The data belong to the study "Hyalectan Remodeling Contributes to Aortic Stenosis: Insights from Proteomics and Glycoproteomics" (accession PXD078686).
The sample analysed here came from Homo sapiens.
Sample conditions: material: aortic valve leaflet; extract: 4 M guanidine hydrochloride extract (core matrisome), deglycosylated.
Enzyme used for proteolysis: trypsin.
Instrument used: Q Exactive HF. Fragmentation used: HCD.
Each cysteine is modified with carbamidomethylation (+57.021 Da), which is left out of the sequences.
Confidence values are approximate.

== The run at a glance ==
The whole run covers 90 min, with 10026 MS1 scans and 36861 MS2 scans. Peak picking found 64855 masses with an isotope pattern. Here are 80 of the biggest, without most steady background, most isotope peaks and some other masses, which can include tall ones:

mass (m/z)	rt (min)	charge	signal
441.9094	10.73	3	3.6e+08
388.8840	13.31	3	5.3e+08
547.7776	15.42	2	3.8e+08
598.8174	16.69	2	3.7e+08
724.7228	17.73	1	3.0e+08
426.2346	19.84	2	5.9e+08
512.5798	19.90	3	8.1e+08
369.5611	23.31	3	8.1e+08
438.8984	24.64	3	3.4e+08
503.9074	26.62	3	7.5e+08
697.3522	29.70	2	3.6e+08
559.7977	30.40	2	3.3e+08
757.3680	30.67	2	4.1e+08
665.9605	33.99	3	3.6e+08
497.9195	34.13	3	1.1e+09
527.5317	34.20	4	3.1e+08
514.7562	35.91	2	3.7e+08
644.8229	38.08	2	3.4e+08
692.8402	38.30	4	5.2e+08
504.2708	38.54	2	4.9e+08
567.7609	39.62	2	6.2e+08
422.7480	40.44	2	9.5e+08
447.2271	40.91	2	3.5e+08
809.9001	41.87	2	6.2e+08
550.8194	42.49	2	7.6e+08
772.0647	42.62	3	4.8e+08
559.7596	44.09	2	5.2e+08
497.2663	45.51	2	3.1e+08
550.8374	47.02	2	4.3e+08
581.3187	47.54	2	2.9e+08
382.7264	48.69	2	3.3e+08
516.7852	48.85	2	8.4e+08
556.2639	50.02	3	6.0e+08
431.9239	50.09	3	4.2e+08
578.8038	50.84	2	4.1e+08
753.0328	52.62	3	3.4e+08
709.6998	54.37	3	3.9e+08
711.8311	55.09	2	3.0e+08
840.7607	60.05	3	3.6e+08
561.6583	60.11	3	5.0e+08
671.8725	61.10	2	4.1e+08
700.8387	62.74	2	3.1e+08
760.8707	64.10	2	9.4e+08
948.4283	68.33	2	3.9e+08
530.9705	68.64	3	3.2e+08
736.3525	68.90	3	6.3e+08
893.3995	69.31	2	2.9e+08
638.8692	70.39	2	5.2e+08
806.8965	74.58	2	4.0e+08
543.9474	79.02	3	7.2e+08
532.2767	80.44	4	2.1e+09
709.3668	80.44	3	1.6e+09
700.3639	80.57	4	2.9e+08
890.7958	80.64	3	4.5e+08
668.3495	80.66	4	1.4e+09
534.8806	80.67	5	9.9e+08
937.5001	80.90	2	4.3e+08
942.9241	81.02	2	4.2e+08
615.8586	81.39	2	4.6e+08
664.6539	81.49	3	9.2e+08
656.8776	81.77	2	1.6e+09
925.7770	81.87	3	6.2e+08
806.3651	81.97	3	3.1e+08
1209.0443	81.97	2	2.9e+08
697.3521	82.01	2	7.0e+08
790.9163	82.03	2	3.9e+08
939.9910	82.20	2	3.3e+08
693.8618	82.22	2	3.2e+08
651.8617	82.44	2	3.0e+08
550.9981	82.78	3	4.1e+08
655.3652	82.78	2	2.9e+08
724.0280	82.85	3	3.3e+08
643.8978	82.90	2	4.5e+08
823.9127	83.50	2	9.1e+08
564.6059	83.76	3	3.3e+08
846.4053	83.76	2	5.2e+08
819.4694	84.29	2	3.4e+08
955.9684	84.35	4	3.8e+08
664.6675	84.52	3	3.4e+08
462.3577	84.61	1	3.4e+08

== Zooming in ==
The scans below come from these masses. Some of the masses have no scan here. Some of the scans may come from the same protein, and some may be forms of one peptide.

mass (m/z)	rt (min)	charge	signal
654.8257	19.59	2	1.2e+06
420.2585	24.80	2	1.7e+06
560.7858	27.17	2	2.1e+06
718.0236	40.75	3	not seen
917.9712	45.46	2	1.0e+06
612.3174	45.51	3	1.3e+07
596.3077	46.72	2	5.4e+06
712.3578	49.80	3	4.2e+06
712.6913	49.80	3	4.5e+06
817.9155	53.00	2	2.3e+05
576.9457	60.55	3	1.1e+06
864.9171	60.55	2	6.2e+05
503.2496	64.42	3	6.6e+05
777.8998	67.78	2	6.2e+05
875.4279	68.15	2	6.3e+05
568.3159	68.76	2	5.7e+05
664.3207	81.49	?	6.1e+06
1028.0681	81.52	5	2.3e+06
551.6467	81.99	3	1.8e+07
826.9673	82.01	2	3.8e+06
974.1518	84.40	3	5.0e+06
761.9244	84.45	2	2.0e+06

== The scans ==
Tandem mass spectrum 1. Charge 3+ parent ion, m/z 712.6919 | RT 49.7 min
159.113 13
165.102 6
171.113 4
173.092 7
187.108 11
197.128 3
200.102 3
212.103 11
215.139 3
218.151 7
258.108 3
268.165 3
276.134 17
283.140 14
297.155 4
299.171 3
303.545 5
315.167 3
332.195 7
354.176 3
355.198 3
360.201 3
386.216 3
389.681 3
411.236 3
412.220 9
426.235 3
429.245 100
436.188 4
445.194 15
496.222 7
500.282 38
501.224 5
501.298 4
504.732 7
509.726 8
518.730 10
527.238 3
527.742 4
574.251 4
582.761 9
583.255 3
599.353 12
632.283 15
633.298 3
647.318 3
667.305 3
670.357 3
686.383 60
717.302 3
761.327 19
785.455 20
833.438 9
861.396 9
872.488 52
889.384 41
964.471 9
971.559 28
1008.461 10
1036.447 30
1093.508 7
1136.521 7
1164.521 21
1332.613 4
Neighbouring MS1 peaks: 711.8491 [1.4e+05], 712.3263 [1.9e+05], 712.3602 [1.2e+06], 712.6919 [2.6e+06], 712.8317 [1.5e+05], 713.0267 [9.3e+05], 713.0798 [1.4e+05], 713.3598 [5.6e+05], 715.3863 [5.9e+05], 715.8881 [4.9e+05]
Best candidate: ATGRN[Deamidated]MEQFQVSVSVAPNAK picked at isotope +1
Reliability: fairly confident, 90%
Alternative assignments: nothing close
From: Inter-alpha-trypsin inhibitor heavy chain H4 (ITIH4, Q14624)
Annotation: 218.151 = y_2; 332.195 = y_3; 429.245 = y_4; 500.282 = y_5; 599.353 = y_6; 686.383 = y_7; 785.455 = y_8; 872.488 = y_9; 971.559 = y_10; 173.092 = b_2; 386.216 = b_4; 632.283 = b_6; 761.327 = b_7; 889.384 = b_8; 445.194 = b_8++; 1036.447 = b_9; 518.730 = b_9++; 1164.521 = b_10; 582.761 = b_10++; 315.167 = y_3-NH3; 411.236 = y_4-H2O; 412.220 = y_4-NH3; 212.103 = b_3-H2O; 436.188 = b_8-H2O++; 509.726 = b_9-H2O++; 574.251 = b_10-NH3++; 1332.613 = b_12-H2O; 667.305 = b_12-NH3++; 861.396 = a_8; 1008.461 = a_9; 1136.521 = a_10; 159.113 = int. VS-CO; 171.113 = int. VA; 187.108 = int. VS; 258.108 = int. EQ; 268.165 = int. VAP; 276.134 = int. QF; 283.140 = int. APN; 354.176 = int. APNA; 355.198 = int. SVAP

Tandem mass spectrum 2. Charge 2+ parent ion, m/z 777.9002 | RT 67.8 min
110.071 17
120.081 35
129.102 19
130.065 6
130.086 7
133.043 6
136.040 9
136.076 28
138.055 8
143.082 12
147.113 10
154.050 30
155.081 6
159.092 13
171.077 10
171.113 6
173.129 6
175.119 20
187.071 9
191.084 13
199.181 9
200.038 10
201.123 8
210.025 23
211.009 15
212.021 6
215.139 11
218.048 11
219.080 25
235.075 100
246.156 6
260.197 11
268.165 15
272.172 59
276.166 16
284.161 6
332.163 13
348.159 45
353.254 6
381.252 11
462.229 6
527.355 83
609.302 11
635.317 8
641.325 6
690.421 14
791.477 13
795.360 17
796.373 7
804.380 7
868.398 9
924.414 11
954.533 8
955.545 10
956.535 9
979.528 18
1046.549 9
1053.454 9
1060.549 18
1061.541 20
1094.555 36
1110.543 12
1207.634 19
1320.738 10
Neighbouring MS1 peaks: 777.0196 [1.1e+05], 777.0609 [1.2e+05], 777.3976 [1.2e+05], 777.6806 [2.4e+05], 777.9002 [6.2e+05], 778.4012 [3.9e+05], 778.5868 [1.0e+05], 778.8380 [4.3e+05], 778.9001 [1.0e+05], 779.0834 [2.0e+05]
Best candidate: SM[Oxidation]IIDGMTYPGIIK
Reliability: confident, 99%
Alternative assignments: nothing close
From: Inter-alpha-trypsin inhibitor heavy chain H4 (ITIH4, Q14624)
Annotation: 147.113 = y_1; 260.197 = y_2; 527.355 = y_5; 690.421 = y_6; 979.528 = y_9; 1094.555 = y_10; 1207.634 = y_11; 235.075 = b_2; 348.159 = b_3; 129.102 = y_1-H2O; 130.086 = y_1-NH3; 171.077 = b_2-CH4SO; 284.161 = b_3-CH4SO; 268.165 = int. PGI; 381.252 = int. PGII; 136.076 = imm Y

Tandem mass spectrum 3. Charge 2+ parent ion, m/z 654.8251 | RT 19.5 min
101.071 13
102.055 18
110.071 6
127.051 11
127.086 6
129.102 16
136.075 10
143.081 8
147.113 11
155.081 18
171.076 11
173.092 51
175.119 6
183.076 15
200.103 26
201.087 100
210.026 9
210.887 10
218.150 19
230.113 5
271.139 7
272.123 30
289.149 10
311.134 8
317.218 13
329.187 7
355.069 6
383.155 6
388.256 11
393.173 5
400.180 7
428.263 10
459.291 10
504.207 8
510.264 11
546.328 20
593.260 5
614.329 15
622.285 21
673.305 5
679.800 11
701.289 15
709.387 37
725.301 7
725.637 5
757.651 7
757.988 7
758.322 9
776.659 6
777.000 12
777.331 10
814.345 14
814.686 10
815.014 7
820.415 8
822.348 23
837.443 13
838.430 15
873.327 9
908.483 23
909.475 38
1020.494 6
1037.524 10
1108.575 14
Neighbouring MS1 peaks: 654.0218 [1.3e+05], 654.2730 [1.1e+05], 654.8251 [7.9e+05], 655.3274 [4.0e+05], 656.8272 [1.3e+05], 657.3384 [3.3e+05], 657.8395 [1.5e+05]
Best candidate: AEAQAQ[Deamidated]YSAAVAK
Reliability: fairly confident, 90%
Alternative assignments: AEAQ[Deamidated]AQYSAAVAK, doubtful, 5%
From: Inter-alpha-trypsin inhibitor heavy chain H4 (ITIH4, Q14624)
Annotation, assuming the first: 147.113 = y_1; 218.150 = y_2; 317.218 = y_3; 388.256 = y_4; 459.291 = y_5; 546.328 = y_6; 709.387 = y_7; 838.430 = y_8; 909.475 = y_9; 1037.524 = y_10; 201.087 = b_2; 272.123 = b_3; 400.180 = b_4; 129.102 = y_1-H2O; 820.415 = y_8-H2O; 1020.494 = y_10-NH3; 510.264 = y_10-H2O++; 183.076 = b_2-H2O; 383.155 = b_4-NH3; 173.092 = a_2; 143.081 = int. AA; 200.103 = int. AQ; 230.113 = int. SAA; 271.139 = int. AQA; 393.173 = int. YSAA; 101.071 = imm Q; 102.055 = imm E; 136.075 = imm Y

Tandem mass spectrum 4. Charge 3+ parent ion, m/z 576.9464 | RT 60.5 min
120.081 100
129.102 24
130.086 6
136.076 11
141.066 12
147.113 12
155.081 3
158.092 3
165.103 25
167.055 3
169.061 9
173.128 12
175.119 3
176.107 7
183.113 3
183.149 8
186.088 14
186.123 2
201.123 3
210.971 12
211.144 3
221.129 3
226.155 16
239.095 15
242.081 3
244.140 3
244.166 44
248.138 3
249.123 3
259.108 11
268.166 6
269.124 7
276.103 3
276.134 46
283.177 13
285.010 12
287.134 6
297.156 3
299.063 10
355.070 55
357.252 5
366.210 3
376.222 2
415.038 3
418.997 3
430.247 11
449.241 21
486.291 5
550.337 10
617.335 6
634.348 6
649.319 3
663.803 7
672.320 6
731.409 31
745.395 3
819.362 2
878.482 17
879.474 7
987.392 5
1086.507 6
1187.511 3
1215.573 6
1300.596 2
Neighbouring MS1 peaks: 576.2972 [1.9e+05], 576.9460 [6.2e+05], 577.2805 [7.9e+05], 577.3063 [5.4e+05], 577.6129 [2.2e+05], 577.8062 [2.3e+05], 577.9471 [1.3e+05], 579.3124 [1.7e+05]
Best candidate: ANTVQEATFQMELPK and a sodium ion in place of a proton (+21.982 Da), position not fixed by the fragments
Reliability: fairly confident, 90%
Alternative assignments: nothing close
From: Inter-alpha-trypsin inhibitor heavy chain H4 (ITIH4, Q14624)
Annotation: 147.113 = y_1; 244.166 = y_2; 357.252 = y_3; 486.291 = y_4; 617.335 = y_5; 745.395 = y_6; 1215.573 = y_10; 672.320 = y_11++; 186.088 = b_2; 287.134 = b_3; 129.102 = y_1-H2O; 130.086 = y_1-NH3; 226.155 = y_2-H2O; 663.803 = y_11-NH3++; 169.061 = b_2-NH3; 269.124 = b_3-H2O; 819.362 = b_8-H2O; 158.092 = a_2; 120.081 = imm F

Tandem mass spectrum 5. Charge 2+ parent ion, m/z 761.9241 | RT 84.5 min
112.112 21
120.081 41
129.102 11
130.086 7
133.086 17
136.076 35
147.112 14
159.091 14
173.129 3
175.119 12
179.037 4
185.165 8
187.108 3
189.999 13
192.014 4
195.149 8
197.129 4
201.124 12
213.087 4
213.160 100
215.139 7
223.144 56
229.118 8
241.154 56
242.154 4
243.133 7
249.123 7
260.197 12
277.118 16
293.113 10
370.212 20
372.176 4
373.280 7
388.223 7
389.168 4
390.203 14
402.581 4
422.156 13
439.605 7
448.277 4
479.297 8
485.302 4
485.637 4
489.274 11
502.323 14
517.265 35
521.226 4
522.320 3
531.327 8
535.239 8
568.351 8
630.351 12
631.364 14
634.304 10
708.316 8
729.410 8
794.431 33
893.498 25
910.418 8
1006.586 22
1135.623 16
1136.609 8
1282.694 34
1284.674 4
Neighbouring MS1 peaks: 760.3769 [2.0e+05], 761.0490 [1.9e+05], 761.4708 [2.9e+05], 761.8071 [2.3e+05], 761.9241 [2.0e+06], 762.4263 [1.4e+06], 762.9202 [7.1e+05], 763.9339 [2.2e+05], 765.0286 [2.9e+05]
Best candidate: [Delta:H(2)C(2)]-ITFELVYEELLK
Reliability: fairly confident, 90%
Alternative assignments: nothing close
From: Inter-alpha-trypsin inhibitor heavy chain H4 (ITIH4, Q14624)
Annotation: 147.112 = y_1; 260.197 = y_2; 373.280 = y_3; 502.323 = y_4; 631.364 = y_5; 794.431 = y_6; 893.498 = y_7; 1006.586 = y_8; 1135.623 = y_9; 1282.694 = y_10; 241.154 = b_2; 388.223 = b_3; 517.265 = b_4; 630.351 = b_5; 729.410 = b_6; 129.102 = y_1-H2O; 130.086 = y_1-NH3; 485.302 = y_4-NH3; 223.144 = b_2-H2O; 370.212 = b_3-H2O; 112.112 = a_1; 213.160 = a_2; 489.274 = a_4; 215.139 = int. EL-CO; 243.133 = int. EL; 249.123 = int. TF; 277.118 = int. FE; 293.113 = int. YE; 372.176 = int. EEL; 390.203 = int. FEL; 422.156 = int. YEE; 521.226 = int. VYEE; 535.239 = int. YEEL; 120.081 = imm F; 136.076 = imm Y

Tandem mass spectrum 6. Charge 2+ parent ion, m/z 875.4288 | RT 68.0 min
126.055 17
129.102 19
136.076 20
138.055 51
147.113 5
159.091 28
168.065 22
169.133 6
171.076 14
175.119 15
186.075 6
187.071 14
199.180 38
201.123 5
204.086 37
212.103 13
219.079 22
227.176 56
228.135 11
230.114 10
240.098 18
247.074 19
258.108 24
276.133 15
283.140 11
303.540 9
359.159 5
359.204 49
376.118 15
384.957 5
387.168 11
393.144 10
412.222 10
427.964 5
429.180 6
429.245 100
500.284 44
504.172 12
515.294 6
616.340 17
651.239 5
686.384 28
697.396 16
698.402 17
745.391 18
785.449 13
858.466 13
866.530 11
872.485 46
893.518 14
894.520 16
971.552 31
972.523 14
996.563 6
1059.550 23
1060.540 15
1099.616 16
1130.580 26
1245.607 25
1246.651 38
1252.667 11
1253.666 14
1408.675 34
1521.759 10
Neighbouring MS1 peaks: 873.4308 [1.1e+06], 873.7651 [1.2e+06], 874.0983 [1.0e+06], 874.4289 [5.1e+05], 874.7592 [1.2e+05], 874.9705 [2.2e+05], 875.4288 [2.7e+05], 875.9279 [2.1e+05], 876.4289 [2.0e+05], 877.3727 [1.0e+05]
Best candidate: N[Deamidated]MEQFQVSVSVAPNAK
Reliability: confident, 99%
Alternative assignments: nothing close
From: Inter-alpha-trypsin inhibitor heavy chain H4 (ITIH4, Q14624)
Annotation: 147.113 = y_1; 429.245 = y_4; 500.284 = y_5; 686.384 = y_7; 785.449 = y_8; 872.485 = y_9; 971.552 = y_10; 1099.616 = y_11; 247.074 = b_2; 376.118 = b_3; 504.172 = b_4; 651.239 = b_5; 129.102 = y_1-H2O; 201.123 = y_2-NH3; 412.222 = y_4-NH3; 219.079 = a_2; 283.140 = int. APN

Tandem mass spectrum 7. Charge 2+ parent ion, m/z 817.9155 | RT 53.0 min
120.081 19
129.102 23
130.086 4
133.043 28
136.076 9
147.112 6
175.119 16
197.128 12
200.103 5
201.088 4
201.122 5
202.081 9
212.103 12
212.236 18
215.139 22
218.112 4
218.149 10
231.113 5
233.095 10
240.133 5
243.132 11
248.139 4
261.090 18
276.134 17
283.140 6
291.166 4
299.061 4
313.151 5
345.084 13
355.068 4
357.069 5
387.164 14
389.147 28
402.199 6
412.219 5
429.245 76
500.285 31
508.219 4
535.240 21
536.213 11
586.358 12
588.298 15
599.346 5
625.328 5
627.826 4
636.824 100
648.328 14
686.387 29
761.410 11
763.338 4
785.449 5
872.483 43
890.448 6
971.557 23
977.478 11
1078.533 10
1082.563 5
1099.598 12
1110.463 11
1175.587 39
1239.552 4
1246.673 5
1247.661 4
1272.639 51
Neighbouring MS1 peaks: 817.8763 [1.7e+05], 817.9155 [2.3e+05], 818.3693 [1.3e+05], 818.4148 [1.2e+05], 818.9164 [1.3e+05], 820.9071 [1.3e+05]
Compared with scan 6, the neutral mass is about 115.03 Da lighter. The peaks in common include that scan's y_1, y_4, y_5, y_7, y_8, y_9, y_10 and y_11. Shifted by that mass: scan 6's b_3 to 261.090 (b_2 here), b_4 to 389.147 (b_3 here), b_5 to 536.213 (b_4 here).
Best candidate: MEQFQVSVSVAPNAK
Reliability: confident, 99%
Alternative assignments: nothing close
From: Inter-alpha-trypsin inhibitor heavy chain H4 (ITIH4, Q14624)
Annotation: 147.112 = y_1; 218.149 = y_2; 429.245 = y_4; 500.285 = y_5; 599.346 = y_6; 686.387 = y_7; 785.449 = y_8; 872.483 = y_9; 971.557 = y_10; 1099.598 = y_11; 1246.673 = y_12; 261.090 = b_2; 389.147 = b_3; 536.213 = b_4; 763.338 = b_6; 129.102 = y_1-H2O; 130.086 = y_1-NH3; 201.122 = y_2-NH3; 412.219 = y_4-NH3; 1082.563 = y_11-NH3; 233.095 = a_2; 508.219 = a_4; 283.140 = int. APN; 120.081 = imm F

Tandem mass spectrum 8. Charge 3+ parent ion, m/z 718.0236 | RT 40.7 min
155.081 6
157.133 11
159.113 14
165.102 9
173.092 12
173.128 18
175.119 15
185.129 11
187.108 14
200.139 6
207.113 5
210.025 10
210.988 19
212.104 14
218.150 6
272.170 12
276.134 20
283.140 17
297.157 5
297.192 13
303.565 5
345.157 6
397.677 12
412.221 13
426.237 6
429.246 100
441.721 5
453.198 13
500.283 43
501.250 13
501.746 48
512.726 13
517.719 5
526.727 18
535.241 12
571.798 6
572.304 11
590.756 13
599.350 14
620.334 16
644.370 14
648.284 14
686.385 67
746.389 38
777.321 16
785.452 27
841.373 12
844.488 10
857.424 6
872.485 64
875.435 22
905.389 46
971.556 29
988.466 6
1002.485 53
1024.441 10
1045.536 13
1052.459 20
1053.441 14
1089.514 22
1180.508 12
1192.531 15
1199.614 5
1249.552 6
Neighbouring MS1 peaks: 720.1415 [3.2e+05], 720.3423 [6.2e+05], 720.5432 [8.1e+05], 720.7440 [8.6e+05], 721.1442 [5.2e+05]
Best candidate: ATGRN[Deamidated]M[Oxidation]EQFQVSVSVAPNAK picked at isotope +1
Reliability: fairly confident, 90%
Alternative assignments: nothing close
From: Inter-alpha-trypsin inhibitor heavy chain H4 (ITIH4, Q14624)
Annotation: 218.150 = y_2; 429.246 = y_4; 500.283 = y_5; 599.350 = y_6; 686.385 = y_7; 785.452 = y_8; 872.485 = y_9; 971.556 = y_10; 173.092 = b_2; 648.284 = b_6; 777.321 = b_7; 905.389 = b_8; 453.198 = b_8++; 1052.459 = b_9; 526.727 = b_9++; 1180.508 = b_10; 590.756 = b_10++; 200.139 = y_2-H2O; 412.221 = y_4-NH3; 155.081 = b_2-H2O; 212.104 = b_3-H2O; 517.719 = b_9-H2O++; 159.113 = int. VS-CO; 187.108 = int. VS; 276.134 = int. QF; 283.140 = int. APN

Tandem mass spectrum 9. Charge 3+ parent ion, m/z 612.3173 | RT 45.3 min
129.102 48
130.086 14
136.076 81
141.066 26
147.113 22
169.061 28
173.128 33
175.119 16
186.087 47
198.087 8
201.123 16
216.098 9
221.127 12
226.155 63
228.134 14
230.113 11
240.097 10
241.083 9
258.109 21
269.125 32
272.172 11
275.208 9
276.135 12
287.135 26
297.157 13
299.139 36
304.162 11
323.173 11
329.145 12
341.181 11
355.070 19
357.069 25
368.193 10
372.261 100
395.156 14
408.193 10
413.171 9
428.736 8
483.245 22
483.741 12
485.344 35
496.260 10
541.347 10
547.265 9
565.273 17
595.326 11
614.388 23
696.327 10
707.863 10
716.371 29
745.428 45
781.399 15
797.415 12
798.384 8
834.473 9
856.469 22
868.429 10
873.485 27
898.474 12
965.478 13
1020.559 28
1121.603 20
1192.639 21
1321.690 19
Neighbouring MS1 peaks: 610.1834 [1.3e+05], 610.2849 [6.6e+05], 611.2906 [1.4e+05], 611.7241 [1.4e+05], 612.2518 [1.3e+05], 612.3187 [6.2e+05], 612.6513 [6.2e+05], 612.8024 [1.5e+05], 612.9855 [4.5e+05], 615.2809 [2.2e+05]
Against scan 4, the neutral mass is about 106.11 Da heavier. Shared peaks include that scan's b_2, b_3 and y_1. Shifted by that mass: scan 4's y_10 to 1321.690 (y_11 here).
Best candidate: ANTVQEATFQMELPKK
Reliability: confident, 99%
Alternative assignments: nothing close
From: Inter-alpha-trypsin inhibitor heavy chain H4 (ITIH4, Q14624)
Annotation: 147.113 = y_1; 275.208 = y_2; 372.261 = y_3; 485.344 = y_4; 614.388 = y_5; 745.428 = y_6; 873.485 = y_7; 1020.559 = y_8; 1121.603 = y_9; 1192.639 = y_10; 1321.690 = y_11; 186.087 = b_2; 287.135 = b_3; 129.102 = y_1-H2O; 130.086 = y_1-NH3; 428.736 = y_7-NH3++; 716.371 = y_12-H2O++; 169.061 = b_2-NH3; 269.125 = b_3-H2O; 368.193 = b_4-H2O; 696.327 = b_7-H2O; 173.128 = int. TV-CO; 198.087 = int. NT-H2O; 201.123 = int. TV; 216.098 = int. NT; 226.155 = int. PK; 228.134 = int. VQ; 230.113 = int. QE-CO; 240.097 = int. QE-H2O; 258.109 = int. QE; 276.135 = int. FQ; 329.145 = int. QEA

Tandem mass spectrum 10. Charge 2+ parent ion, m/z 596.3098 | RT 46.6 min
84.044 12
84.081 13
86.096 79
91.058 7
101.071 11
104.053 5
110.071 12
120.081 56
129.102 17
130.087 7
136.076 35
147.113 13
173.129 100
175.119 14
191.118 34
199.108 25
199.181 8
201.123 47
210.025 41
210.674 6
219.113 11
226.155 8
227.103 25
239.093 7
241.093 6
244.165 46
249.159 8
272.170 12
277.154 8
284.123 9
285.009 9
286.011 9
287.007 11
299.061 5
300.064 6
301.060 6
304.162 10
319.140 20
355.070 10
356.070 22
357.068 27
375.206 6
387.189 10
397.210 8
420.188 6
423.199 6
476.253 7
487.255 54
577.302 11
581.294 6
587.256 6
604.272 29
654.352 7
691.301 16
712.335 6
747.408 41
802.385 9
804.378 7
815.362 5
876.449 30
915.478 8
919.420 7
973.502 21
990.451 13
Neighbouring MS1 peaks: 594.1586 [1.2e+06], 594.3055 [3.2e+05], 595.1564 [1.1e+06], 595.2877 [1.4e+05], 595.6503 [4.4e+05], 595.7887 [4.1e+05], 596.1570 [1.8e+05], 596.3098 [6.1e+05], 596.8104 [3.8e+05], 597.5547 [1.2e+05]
Best candidate: FAPEGLTTMPK
Reliability: confident, 99%
Alternative assignments: nothing close
From: Inter-alpha-trypsin inhibitor heavy chain H4 (ITIH4, Q14624)
Annotation: 147.113 = y_1; 244.165 = y_2; 375.206 = y_3; 476.253 = y_4; 577.302 = y_5; 747.408 = y_7; 876.449 = y_8; 973.502 = y_9; 487.255 = y_9++; 219.113 = b_2; 129.102 = y_1-H2O; 130.087 = y_1-NH3; 226.155 = y_2-H2O; 191.118 = a_2; 284.123 = int. PEG; 397.210 = int. PEGL; 84.044 = imm E-H2O; 84.081 = imm K-NH3; 86.096 = imm L/I; 104.053 = imm M; 120.081 = imm F

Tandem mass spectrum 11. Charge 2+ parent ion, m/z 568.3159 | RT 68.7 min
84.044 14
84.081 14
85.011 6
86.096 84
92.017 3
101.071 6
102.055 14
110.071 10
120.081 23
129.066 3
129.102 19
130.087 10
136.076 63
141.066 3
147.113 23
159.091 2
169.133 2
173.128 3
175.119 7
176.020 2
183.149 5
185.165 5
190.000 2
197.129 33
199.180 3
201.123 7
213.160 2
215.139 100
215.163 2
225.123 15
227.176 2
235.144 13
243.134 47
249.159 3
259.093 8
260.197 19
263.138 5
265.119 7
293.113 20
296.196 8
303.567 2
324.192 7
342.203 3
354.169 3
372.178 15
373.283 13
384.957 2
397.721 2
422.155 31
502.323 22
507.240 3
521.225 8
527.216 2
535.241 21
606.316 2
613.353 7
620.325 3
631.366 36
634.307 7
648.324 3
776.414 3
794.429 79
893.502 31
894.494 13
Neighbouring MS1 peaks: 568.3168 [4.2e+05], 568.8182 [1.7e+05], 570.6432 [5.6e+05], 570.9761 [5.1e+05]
Compared with scan 5, the neutral mass is about 387.22 Da lighter. Recurring here: that scan's y_1, y_2, y_3, y_4, y_5, y_6 and y_7. Moved by the same mass: that scan's b_5 to 243.134 (b_2 here), b_6 to 342.203 (b_3 here).
Best candidate: ELVYEELLK
Reliability: confident, 99%
Alternative assignments: nothing close
From: Inter-alpha-trypsin inhibitor heavy chain H4 (ITIH4, Q14624)
Annotation: 147.113 = y_1; 260.197 = y_2; 373.283 = y_3; 502.323 = y_4; 631.366 = y_5; 794.429 = y_6; 397.721 = y_6++; 893.502 = y_7; 243.134 = b_2; 342.203 = b_3; 634.307 = b_5; 129.102 = y_1-H2O; 130.087 = y_1-NH3; 613.353 = y_5-H2O; 776.414 = y_6-H2O; 225.123 = b_2-H2O; 324.192 = b_3-H2O; 102.055 = a_1; 215.139 = a_2; 606.316 = a_5; 185.165 = int. LV-CO; 199.180 = int. LL-CO; 213.160 = int. LV; 227.176 = int. LL; 235.144 = int. VY-CO; 259.093 = int. EE; 263.138 = int. VY; 265.119 = int. YE-CO; 293.113 = int. YE; 372.178 = int. EEL; 422.155 = int. YEE; 521.225 = int. VYEE; 535.241 = int. YEEL; 84.044 = imm E-H2O; 84.081 = imm K-NH3; 86.096 = imm L/I; 136.076 = imm Y

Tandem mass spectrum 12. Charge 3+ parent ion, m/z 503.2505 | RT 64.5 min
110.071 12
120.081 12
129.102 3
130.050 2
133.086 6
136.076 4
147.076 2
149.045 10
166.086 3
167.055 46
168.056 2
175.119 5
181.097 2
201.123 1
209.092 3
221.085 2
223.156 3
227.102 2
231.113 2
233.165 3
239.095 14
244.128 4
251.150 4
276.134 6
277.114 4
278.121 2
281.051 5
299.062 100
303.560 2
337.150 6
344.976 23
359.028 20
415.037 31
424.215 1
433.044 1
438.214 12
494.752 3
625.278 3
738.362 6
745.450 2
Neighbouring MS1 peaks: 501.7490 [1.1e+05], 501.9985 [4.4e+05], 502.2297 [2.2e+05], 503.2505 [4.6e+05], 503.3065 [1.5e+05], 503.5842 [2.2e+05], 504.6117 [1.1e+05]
Best candidate: HLQMDIHIFEPQ
Reliability: fairly confident, 90%
Alternative assignments: nothing close
From: Inter-alpha-trypsin inhibitor heavy chain H4 (ITIH4, Q14624)
Annotation: 147.076 = y_1; 244.128 = y_2; 251.150 = b_2; 625.278 = b_5; 738.362 = b_6; 438.214 = b_7++; 494.752 = b_8++; 130.050 = y_1-NH3; 227.102 = y_2-NH3; 223.156 = a_2; 110.071 = imm H; 120.081 = imm F

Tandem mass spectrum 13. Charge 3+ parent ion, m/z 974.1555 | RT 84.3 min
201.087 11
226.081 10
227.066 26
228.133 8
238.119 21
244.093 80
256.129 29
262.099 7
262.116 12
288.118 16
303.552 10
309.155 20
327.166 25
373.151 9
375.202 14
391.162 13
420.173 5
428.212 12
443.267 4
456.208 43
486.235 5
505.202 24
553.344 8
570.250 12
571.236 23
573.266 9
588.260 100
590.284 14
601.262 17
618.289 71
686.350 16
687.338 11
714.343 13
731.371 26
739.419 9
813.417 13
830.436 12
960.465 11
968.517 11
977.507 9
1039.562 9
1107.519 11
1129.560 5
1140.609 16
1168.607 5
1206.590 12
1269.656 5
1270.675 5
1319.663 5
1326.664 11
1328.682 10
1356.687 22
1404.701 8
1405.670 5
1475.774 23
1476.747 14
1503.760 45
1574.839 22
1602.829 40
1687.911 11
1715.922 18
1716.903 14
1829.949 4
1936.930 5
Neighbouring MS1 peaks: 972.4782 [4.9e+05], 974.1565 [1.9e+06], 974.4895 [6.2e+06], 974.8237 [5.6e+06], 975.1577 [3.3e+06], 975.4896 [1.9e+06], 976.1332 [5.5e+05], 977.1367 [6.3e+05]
Best candidate: DQFNLIVFSTEATQWRPSLVPASAEN
Reliability: confident, 99%
Alternative assignments: nothing close
From: Inter-alpha-trypsin inhibitor heavy chain H4 (ITIH4, Q14624)
Annotation: 262.099 = y_2; 420.173 = y_4; 588.260 = y_6; 687.338 = y_7; 1140.609 = y_11; 1326.664 = y_12; 244.093 = b_2; 391.162 = b_3; 505.202 = b_4; 618.289 = b_5; 731.371 = b_6; 830.436 = b_7; 977.507 = b_8; 1936.930 = b_16; 570.250 = y_6-H2O; 571.236 = y_6-NH3; 226.081 = b_2-H2O; 227.066 = b_2-NH3; 373.151 = b_3-H2O; 601.262 = b_5-NH3; 714.343 = b_6-NH3; 813.417 = b_7-NH3; 960.465 = b_8-NH3; 201.087 = int. EA; 228.133 = int. NL; 238.119 = int. PAS-H2O; 256.129 = int. PAS; 262.116 = int. FN; 288.118 = int. SAE; 327.166 = int. PASA; 375.202 = int. FNL; 456.208 = int. PASAE

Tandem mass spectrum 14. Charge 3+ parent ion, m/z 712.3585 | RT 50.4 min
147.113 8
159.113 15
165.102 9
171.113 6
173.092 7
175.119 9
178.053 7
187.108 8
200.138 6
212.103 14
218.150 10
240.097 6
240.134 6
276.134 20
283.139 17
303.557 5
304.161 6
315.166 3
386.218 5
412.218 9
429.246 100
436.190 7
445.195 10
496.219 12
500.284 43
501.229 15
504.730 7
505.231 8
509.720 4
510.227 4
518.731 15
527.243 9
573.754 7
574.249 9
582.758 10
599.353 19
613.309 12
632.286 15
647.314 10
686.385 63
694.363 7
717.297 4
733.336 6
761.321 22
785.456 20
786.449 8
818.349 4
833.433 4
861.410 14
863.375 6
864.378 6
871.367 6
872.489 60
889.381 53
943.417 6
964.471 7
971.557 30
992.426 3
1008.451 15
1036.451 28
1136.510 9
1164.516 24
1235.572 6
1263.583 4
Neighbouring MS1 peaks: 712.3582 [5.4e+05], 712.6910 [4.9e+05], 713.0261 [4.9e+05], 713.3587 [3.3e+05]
Compared with scan 6, this peptide measures about 385.21 Da heavier. Shared peaks include that scan's y_1, y_4, y_5, y_7, y_8, y_9 and y_10. Shifted by that mass: that scan's b_2 to 632.286 (b_6 here), b_3 to 761.321 (b_7 here), b_4 to 889.381 (b_8 here), b_5 to 1036.451 (b_9 here).
Best candidate: ATGRN[Deamidated]MEQFQVSVSVAPNAK
Reliability: fairly confident, 95%
Alternative assignments: nothing close
From: Inter-alpha-trypsin inhibitor heavy chain H4 (ITIH4, Q14624)
Annotation: 147.113 = y_1; 218.150 = y_2; 429.246 = y_4; 500.284 = y_5; 599.353 = y_6; 686.385 = y_7; 785.456 = y_8; 872.489 = y_9; 971.557 = y_10; 173.092 = b_2; 386.218 = b_4; 632.286 = b_6; 761.321 = b_7; 889.381 = b_8; 445.195 = b_8++; 1036.451 = b_9; 518.731 = b_9++; 1164.516 = b_10; 582.758 = b_10++; 1263.583 = b_11; 200.138 = y_2-H2O; 315.166 = y_3-NH3; 412.218 = y_4-NH3; 212.103 = b_3-H2O; 871.367 = b_8-H2O; 436.190 = b_8-H2O++; 509.720 = b_9-H2O++; 573.754 = b_10-H2O++; 574.249 = b_10-NH3++; 733.336 = a_7; 1136.510 = a_10; 159.113 = int. VS-CO; 171.113 = int. VA; 187.108 = int. VS; 276.134 = int. QF; 283.139 = int. APN; 510.227 = b_9-H2O++ M+1

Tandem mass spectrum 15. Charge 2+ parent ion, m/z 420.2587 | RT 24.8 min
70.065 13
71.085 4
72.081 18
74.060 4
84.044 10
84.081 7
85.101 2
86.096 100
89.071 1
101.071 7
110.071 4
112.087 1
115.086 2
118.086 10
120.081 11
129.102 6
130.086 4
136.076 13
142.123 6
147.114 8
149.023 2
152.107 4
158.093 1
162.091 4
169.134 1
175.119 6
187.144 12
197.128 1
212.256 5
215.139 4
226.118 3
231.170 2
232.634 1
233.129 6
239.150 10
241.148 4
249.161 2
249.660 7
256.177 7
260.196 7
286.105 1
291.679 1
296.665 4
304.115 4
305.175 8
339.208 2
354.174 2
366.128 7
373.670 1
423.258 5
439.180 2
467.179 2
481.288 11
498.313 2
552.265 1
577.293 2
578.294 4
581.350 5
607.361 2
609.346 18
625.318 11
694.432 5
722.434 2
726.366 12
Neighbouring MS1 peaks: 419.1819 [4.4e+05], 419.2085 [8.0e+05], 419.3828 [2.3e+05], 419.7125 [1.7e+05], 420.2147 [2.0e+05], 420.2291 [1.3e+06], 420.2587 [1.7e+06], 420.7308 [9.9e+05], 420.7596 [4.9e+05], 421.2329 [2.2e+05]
Best candidate: VRPQQLV
Reliability: leaning, 70%
Alternative assignments: nothing close
From: Inter-alpha-trypsin inhibitor heavy chain H4 (ITIH4, Q14624), if the peptide is right
Annotation: 118.086 = y_1; 231.170 = y_2; 256.177 = b_2; 481.288 = b_4; 241.148 = b_4++; 609.346 = b_5; 305.175 = b_5++; 722.434 = b_6; 239.150 = b_2-NH3; 232.634 = b_4-NH3++; 296.665 = b_5-NH3++; 581.350 = a_5; 694.432 = a_6; 226.118 = int. PQ; 354.174 = int. PQQ; 70.065 = imm P; 72.081 = imm V; 84.044 = imm Q-NH3; 86.096 = imm L/I; 101.071 = imm Q; 112.087 = imm R-NH3

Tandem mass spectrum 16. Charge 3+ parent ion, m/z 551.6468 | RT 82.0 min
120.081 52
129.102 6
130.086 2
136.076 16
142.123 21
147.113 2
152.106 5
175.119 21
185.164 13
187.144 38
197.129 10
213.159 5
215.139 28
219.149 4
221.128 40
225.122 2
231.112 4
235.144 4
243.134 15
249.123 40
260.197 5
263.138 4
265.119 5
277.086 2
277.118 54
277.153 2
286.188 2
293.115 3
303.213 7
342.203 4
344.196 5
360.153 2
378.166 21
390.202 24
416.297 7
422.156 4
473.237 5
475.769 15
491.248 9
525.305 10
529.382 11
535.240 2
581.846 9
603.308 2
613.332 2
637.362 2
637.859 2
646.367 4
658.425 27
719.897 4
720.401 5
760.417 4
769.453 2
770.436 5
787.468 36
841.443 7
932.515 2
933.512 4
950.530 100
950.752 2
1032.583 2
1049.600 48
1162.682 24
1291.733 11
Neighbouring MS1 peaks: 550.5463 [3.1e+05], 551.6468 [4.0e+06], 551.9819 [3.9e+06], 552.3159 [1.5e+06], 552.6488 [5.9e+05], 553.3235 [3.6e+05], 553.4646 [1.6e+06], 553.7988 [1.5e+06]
Best candidate: ITFELVYEELLKR
Reliability: confident, 99%
Alternative assignments: nothing close
From: Inter-alpha-trypsin inhibitor heavy chain H4 (ITIH4, Q14624)
Annotation: 175.119 = y_1; 303.213 = y_2; 416.297 = y_3; 529.382 = y_4; 658.425 = y_5; 787.468 = y_6; 950.530 = y_7; 475.769 = y_7++; 1049.600 = y_8; 525.305 = y_8++; 1162.682 = y_9; 581.846 = y_9++; 1291.733 = y_10; 646.367 = y_10++; 719.897 = y_11++; 215.139 = b_2; 491.248 = b_4; 286.188 = y_2-NH3; 769.453 = y_6-H2O; 932.515 = y_7-H2O; 933.512 = y_7-NH3; 1032.583 = y_8-NH3; 637.362 = y_10-H2O++; 637.859 = y_10-NH3++; 197.129 = b_2-H2O; 344.196 = b_3-H2O; 473.237 = b_4-H2O; 187.144 = a_2; 185.164 = int. LV-CO; 213.159 = int. LV; 221.128 = int. TF-CO; 225.122 = int. EL-H2O; 231.112 = int. TF-H2O; 235.144 = int. VY-CO; 243.134 = int. EL; 249.123 = int. TF; 263.138 = int. VY; 265.119 = int. YE-CO; 277.118 = int. FE; 293.115 = int. YE; 342.203 = int. ELV; 360.153 = int. TFE-H2O; 378.166 = int. TFE; 390.202 = int. FEL; 422.156 = int. YEE; 535.240 = int. YEEL; 120.081 = imm F; 136.076 = imm Y; 720.401 = y_11++ M+1

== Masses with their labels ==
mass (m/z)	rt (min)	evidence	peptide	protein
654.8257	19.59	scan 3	AEAQAQ[Deamidated]YSAAVAK (site uncertain)	ITIH4
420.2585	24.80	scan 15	VRPQQLV (uncertain)	ITIH4, if the peptide is right
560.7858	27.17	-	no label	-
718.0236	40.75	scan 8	ATGRN[Deamidated]M[Oxidation]EQFQVSVSVAPNAK picked at isotope +1	ITIH4
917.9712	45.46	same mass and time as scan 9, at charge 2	ANTVQEATFQMELPKK	ITIH4
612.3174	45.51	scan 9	ANTVQEATFQMELPKK	ITIH4
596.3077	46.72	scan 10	FAPEGLTTMPK	ITIH4
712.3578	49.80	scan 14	ATGRN[Deamidated]MEQFQVSVSVAPNAK	ITIH4
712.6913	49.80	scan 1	ATGRN[Deamidated]MEQFQVSVSVAPNAK picked at isotope +1	ITIH4
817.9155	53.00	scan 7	MEQFQVSVSVAPNAK	ITIH4
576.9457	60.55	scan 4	ANTVQEATFQMELPK, carrying a sodium ion in place of a proton (+21.982 Da) at an undetermined site	ITIH4
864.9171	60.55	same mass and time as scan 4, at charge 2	ANTVQEATFQMELPK + a sodium ion in place of a proton (+21.982 Da) (site open)	ITIH4
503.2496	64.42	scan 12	HLQMDIHIFEPQ	ITIH4
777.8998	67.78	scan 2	SM[Oxidation]IIDGMTYPGIIK	ITIH4
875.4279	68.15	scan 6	N[Deamidated]MEQFQVSVSVAPNAK	ITIH4
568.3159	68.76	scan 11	ELVYEELLK	ITIH4
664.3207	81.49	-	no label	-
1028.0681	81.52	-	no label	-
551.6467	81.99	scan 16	ITFELVYEELLKR	ITIH4
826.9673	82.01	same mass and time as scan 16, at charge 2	ITFELVYEELLKR	ITIH4
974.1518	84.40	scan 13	DQFNLIVFSTEATQWRPSLVPASAEN	ITIH4
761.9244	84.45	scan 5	[Delta:H(2)C(2)]-ITFELVYEELLK	ITIH4

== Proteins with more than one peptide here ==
- Scans 1, 2, 3, 4, 5, 6, 7, 8, 9, 10, 11, 12, 13, 14 and 16: 13 peptides of Inter-alpha-trypsin inhibitor heavy chain H4 (ITIH4, Q14624). These scans cover residues 61-76, 83-96, 99-111, 120-152, 171-182, 263-273 and 308-333 of its 930 residues. Scan 15 may belong here too.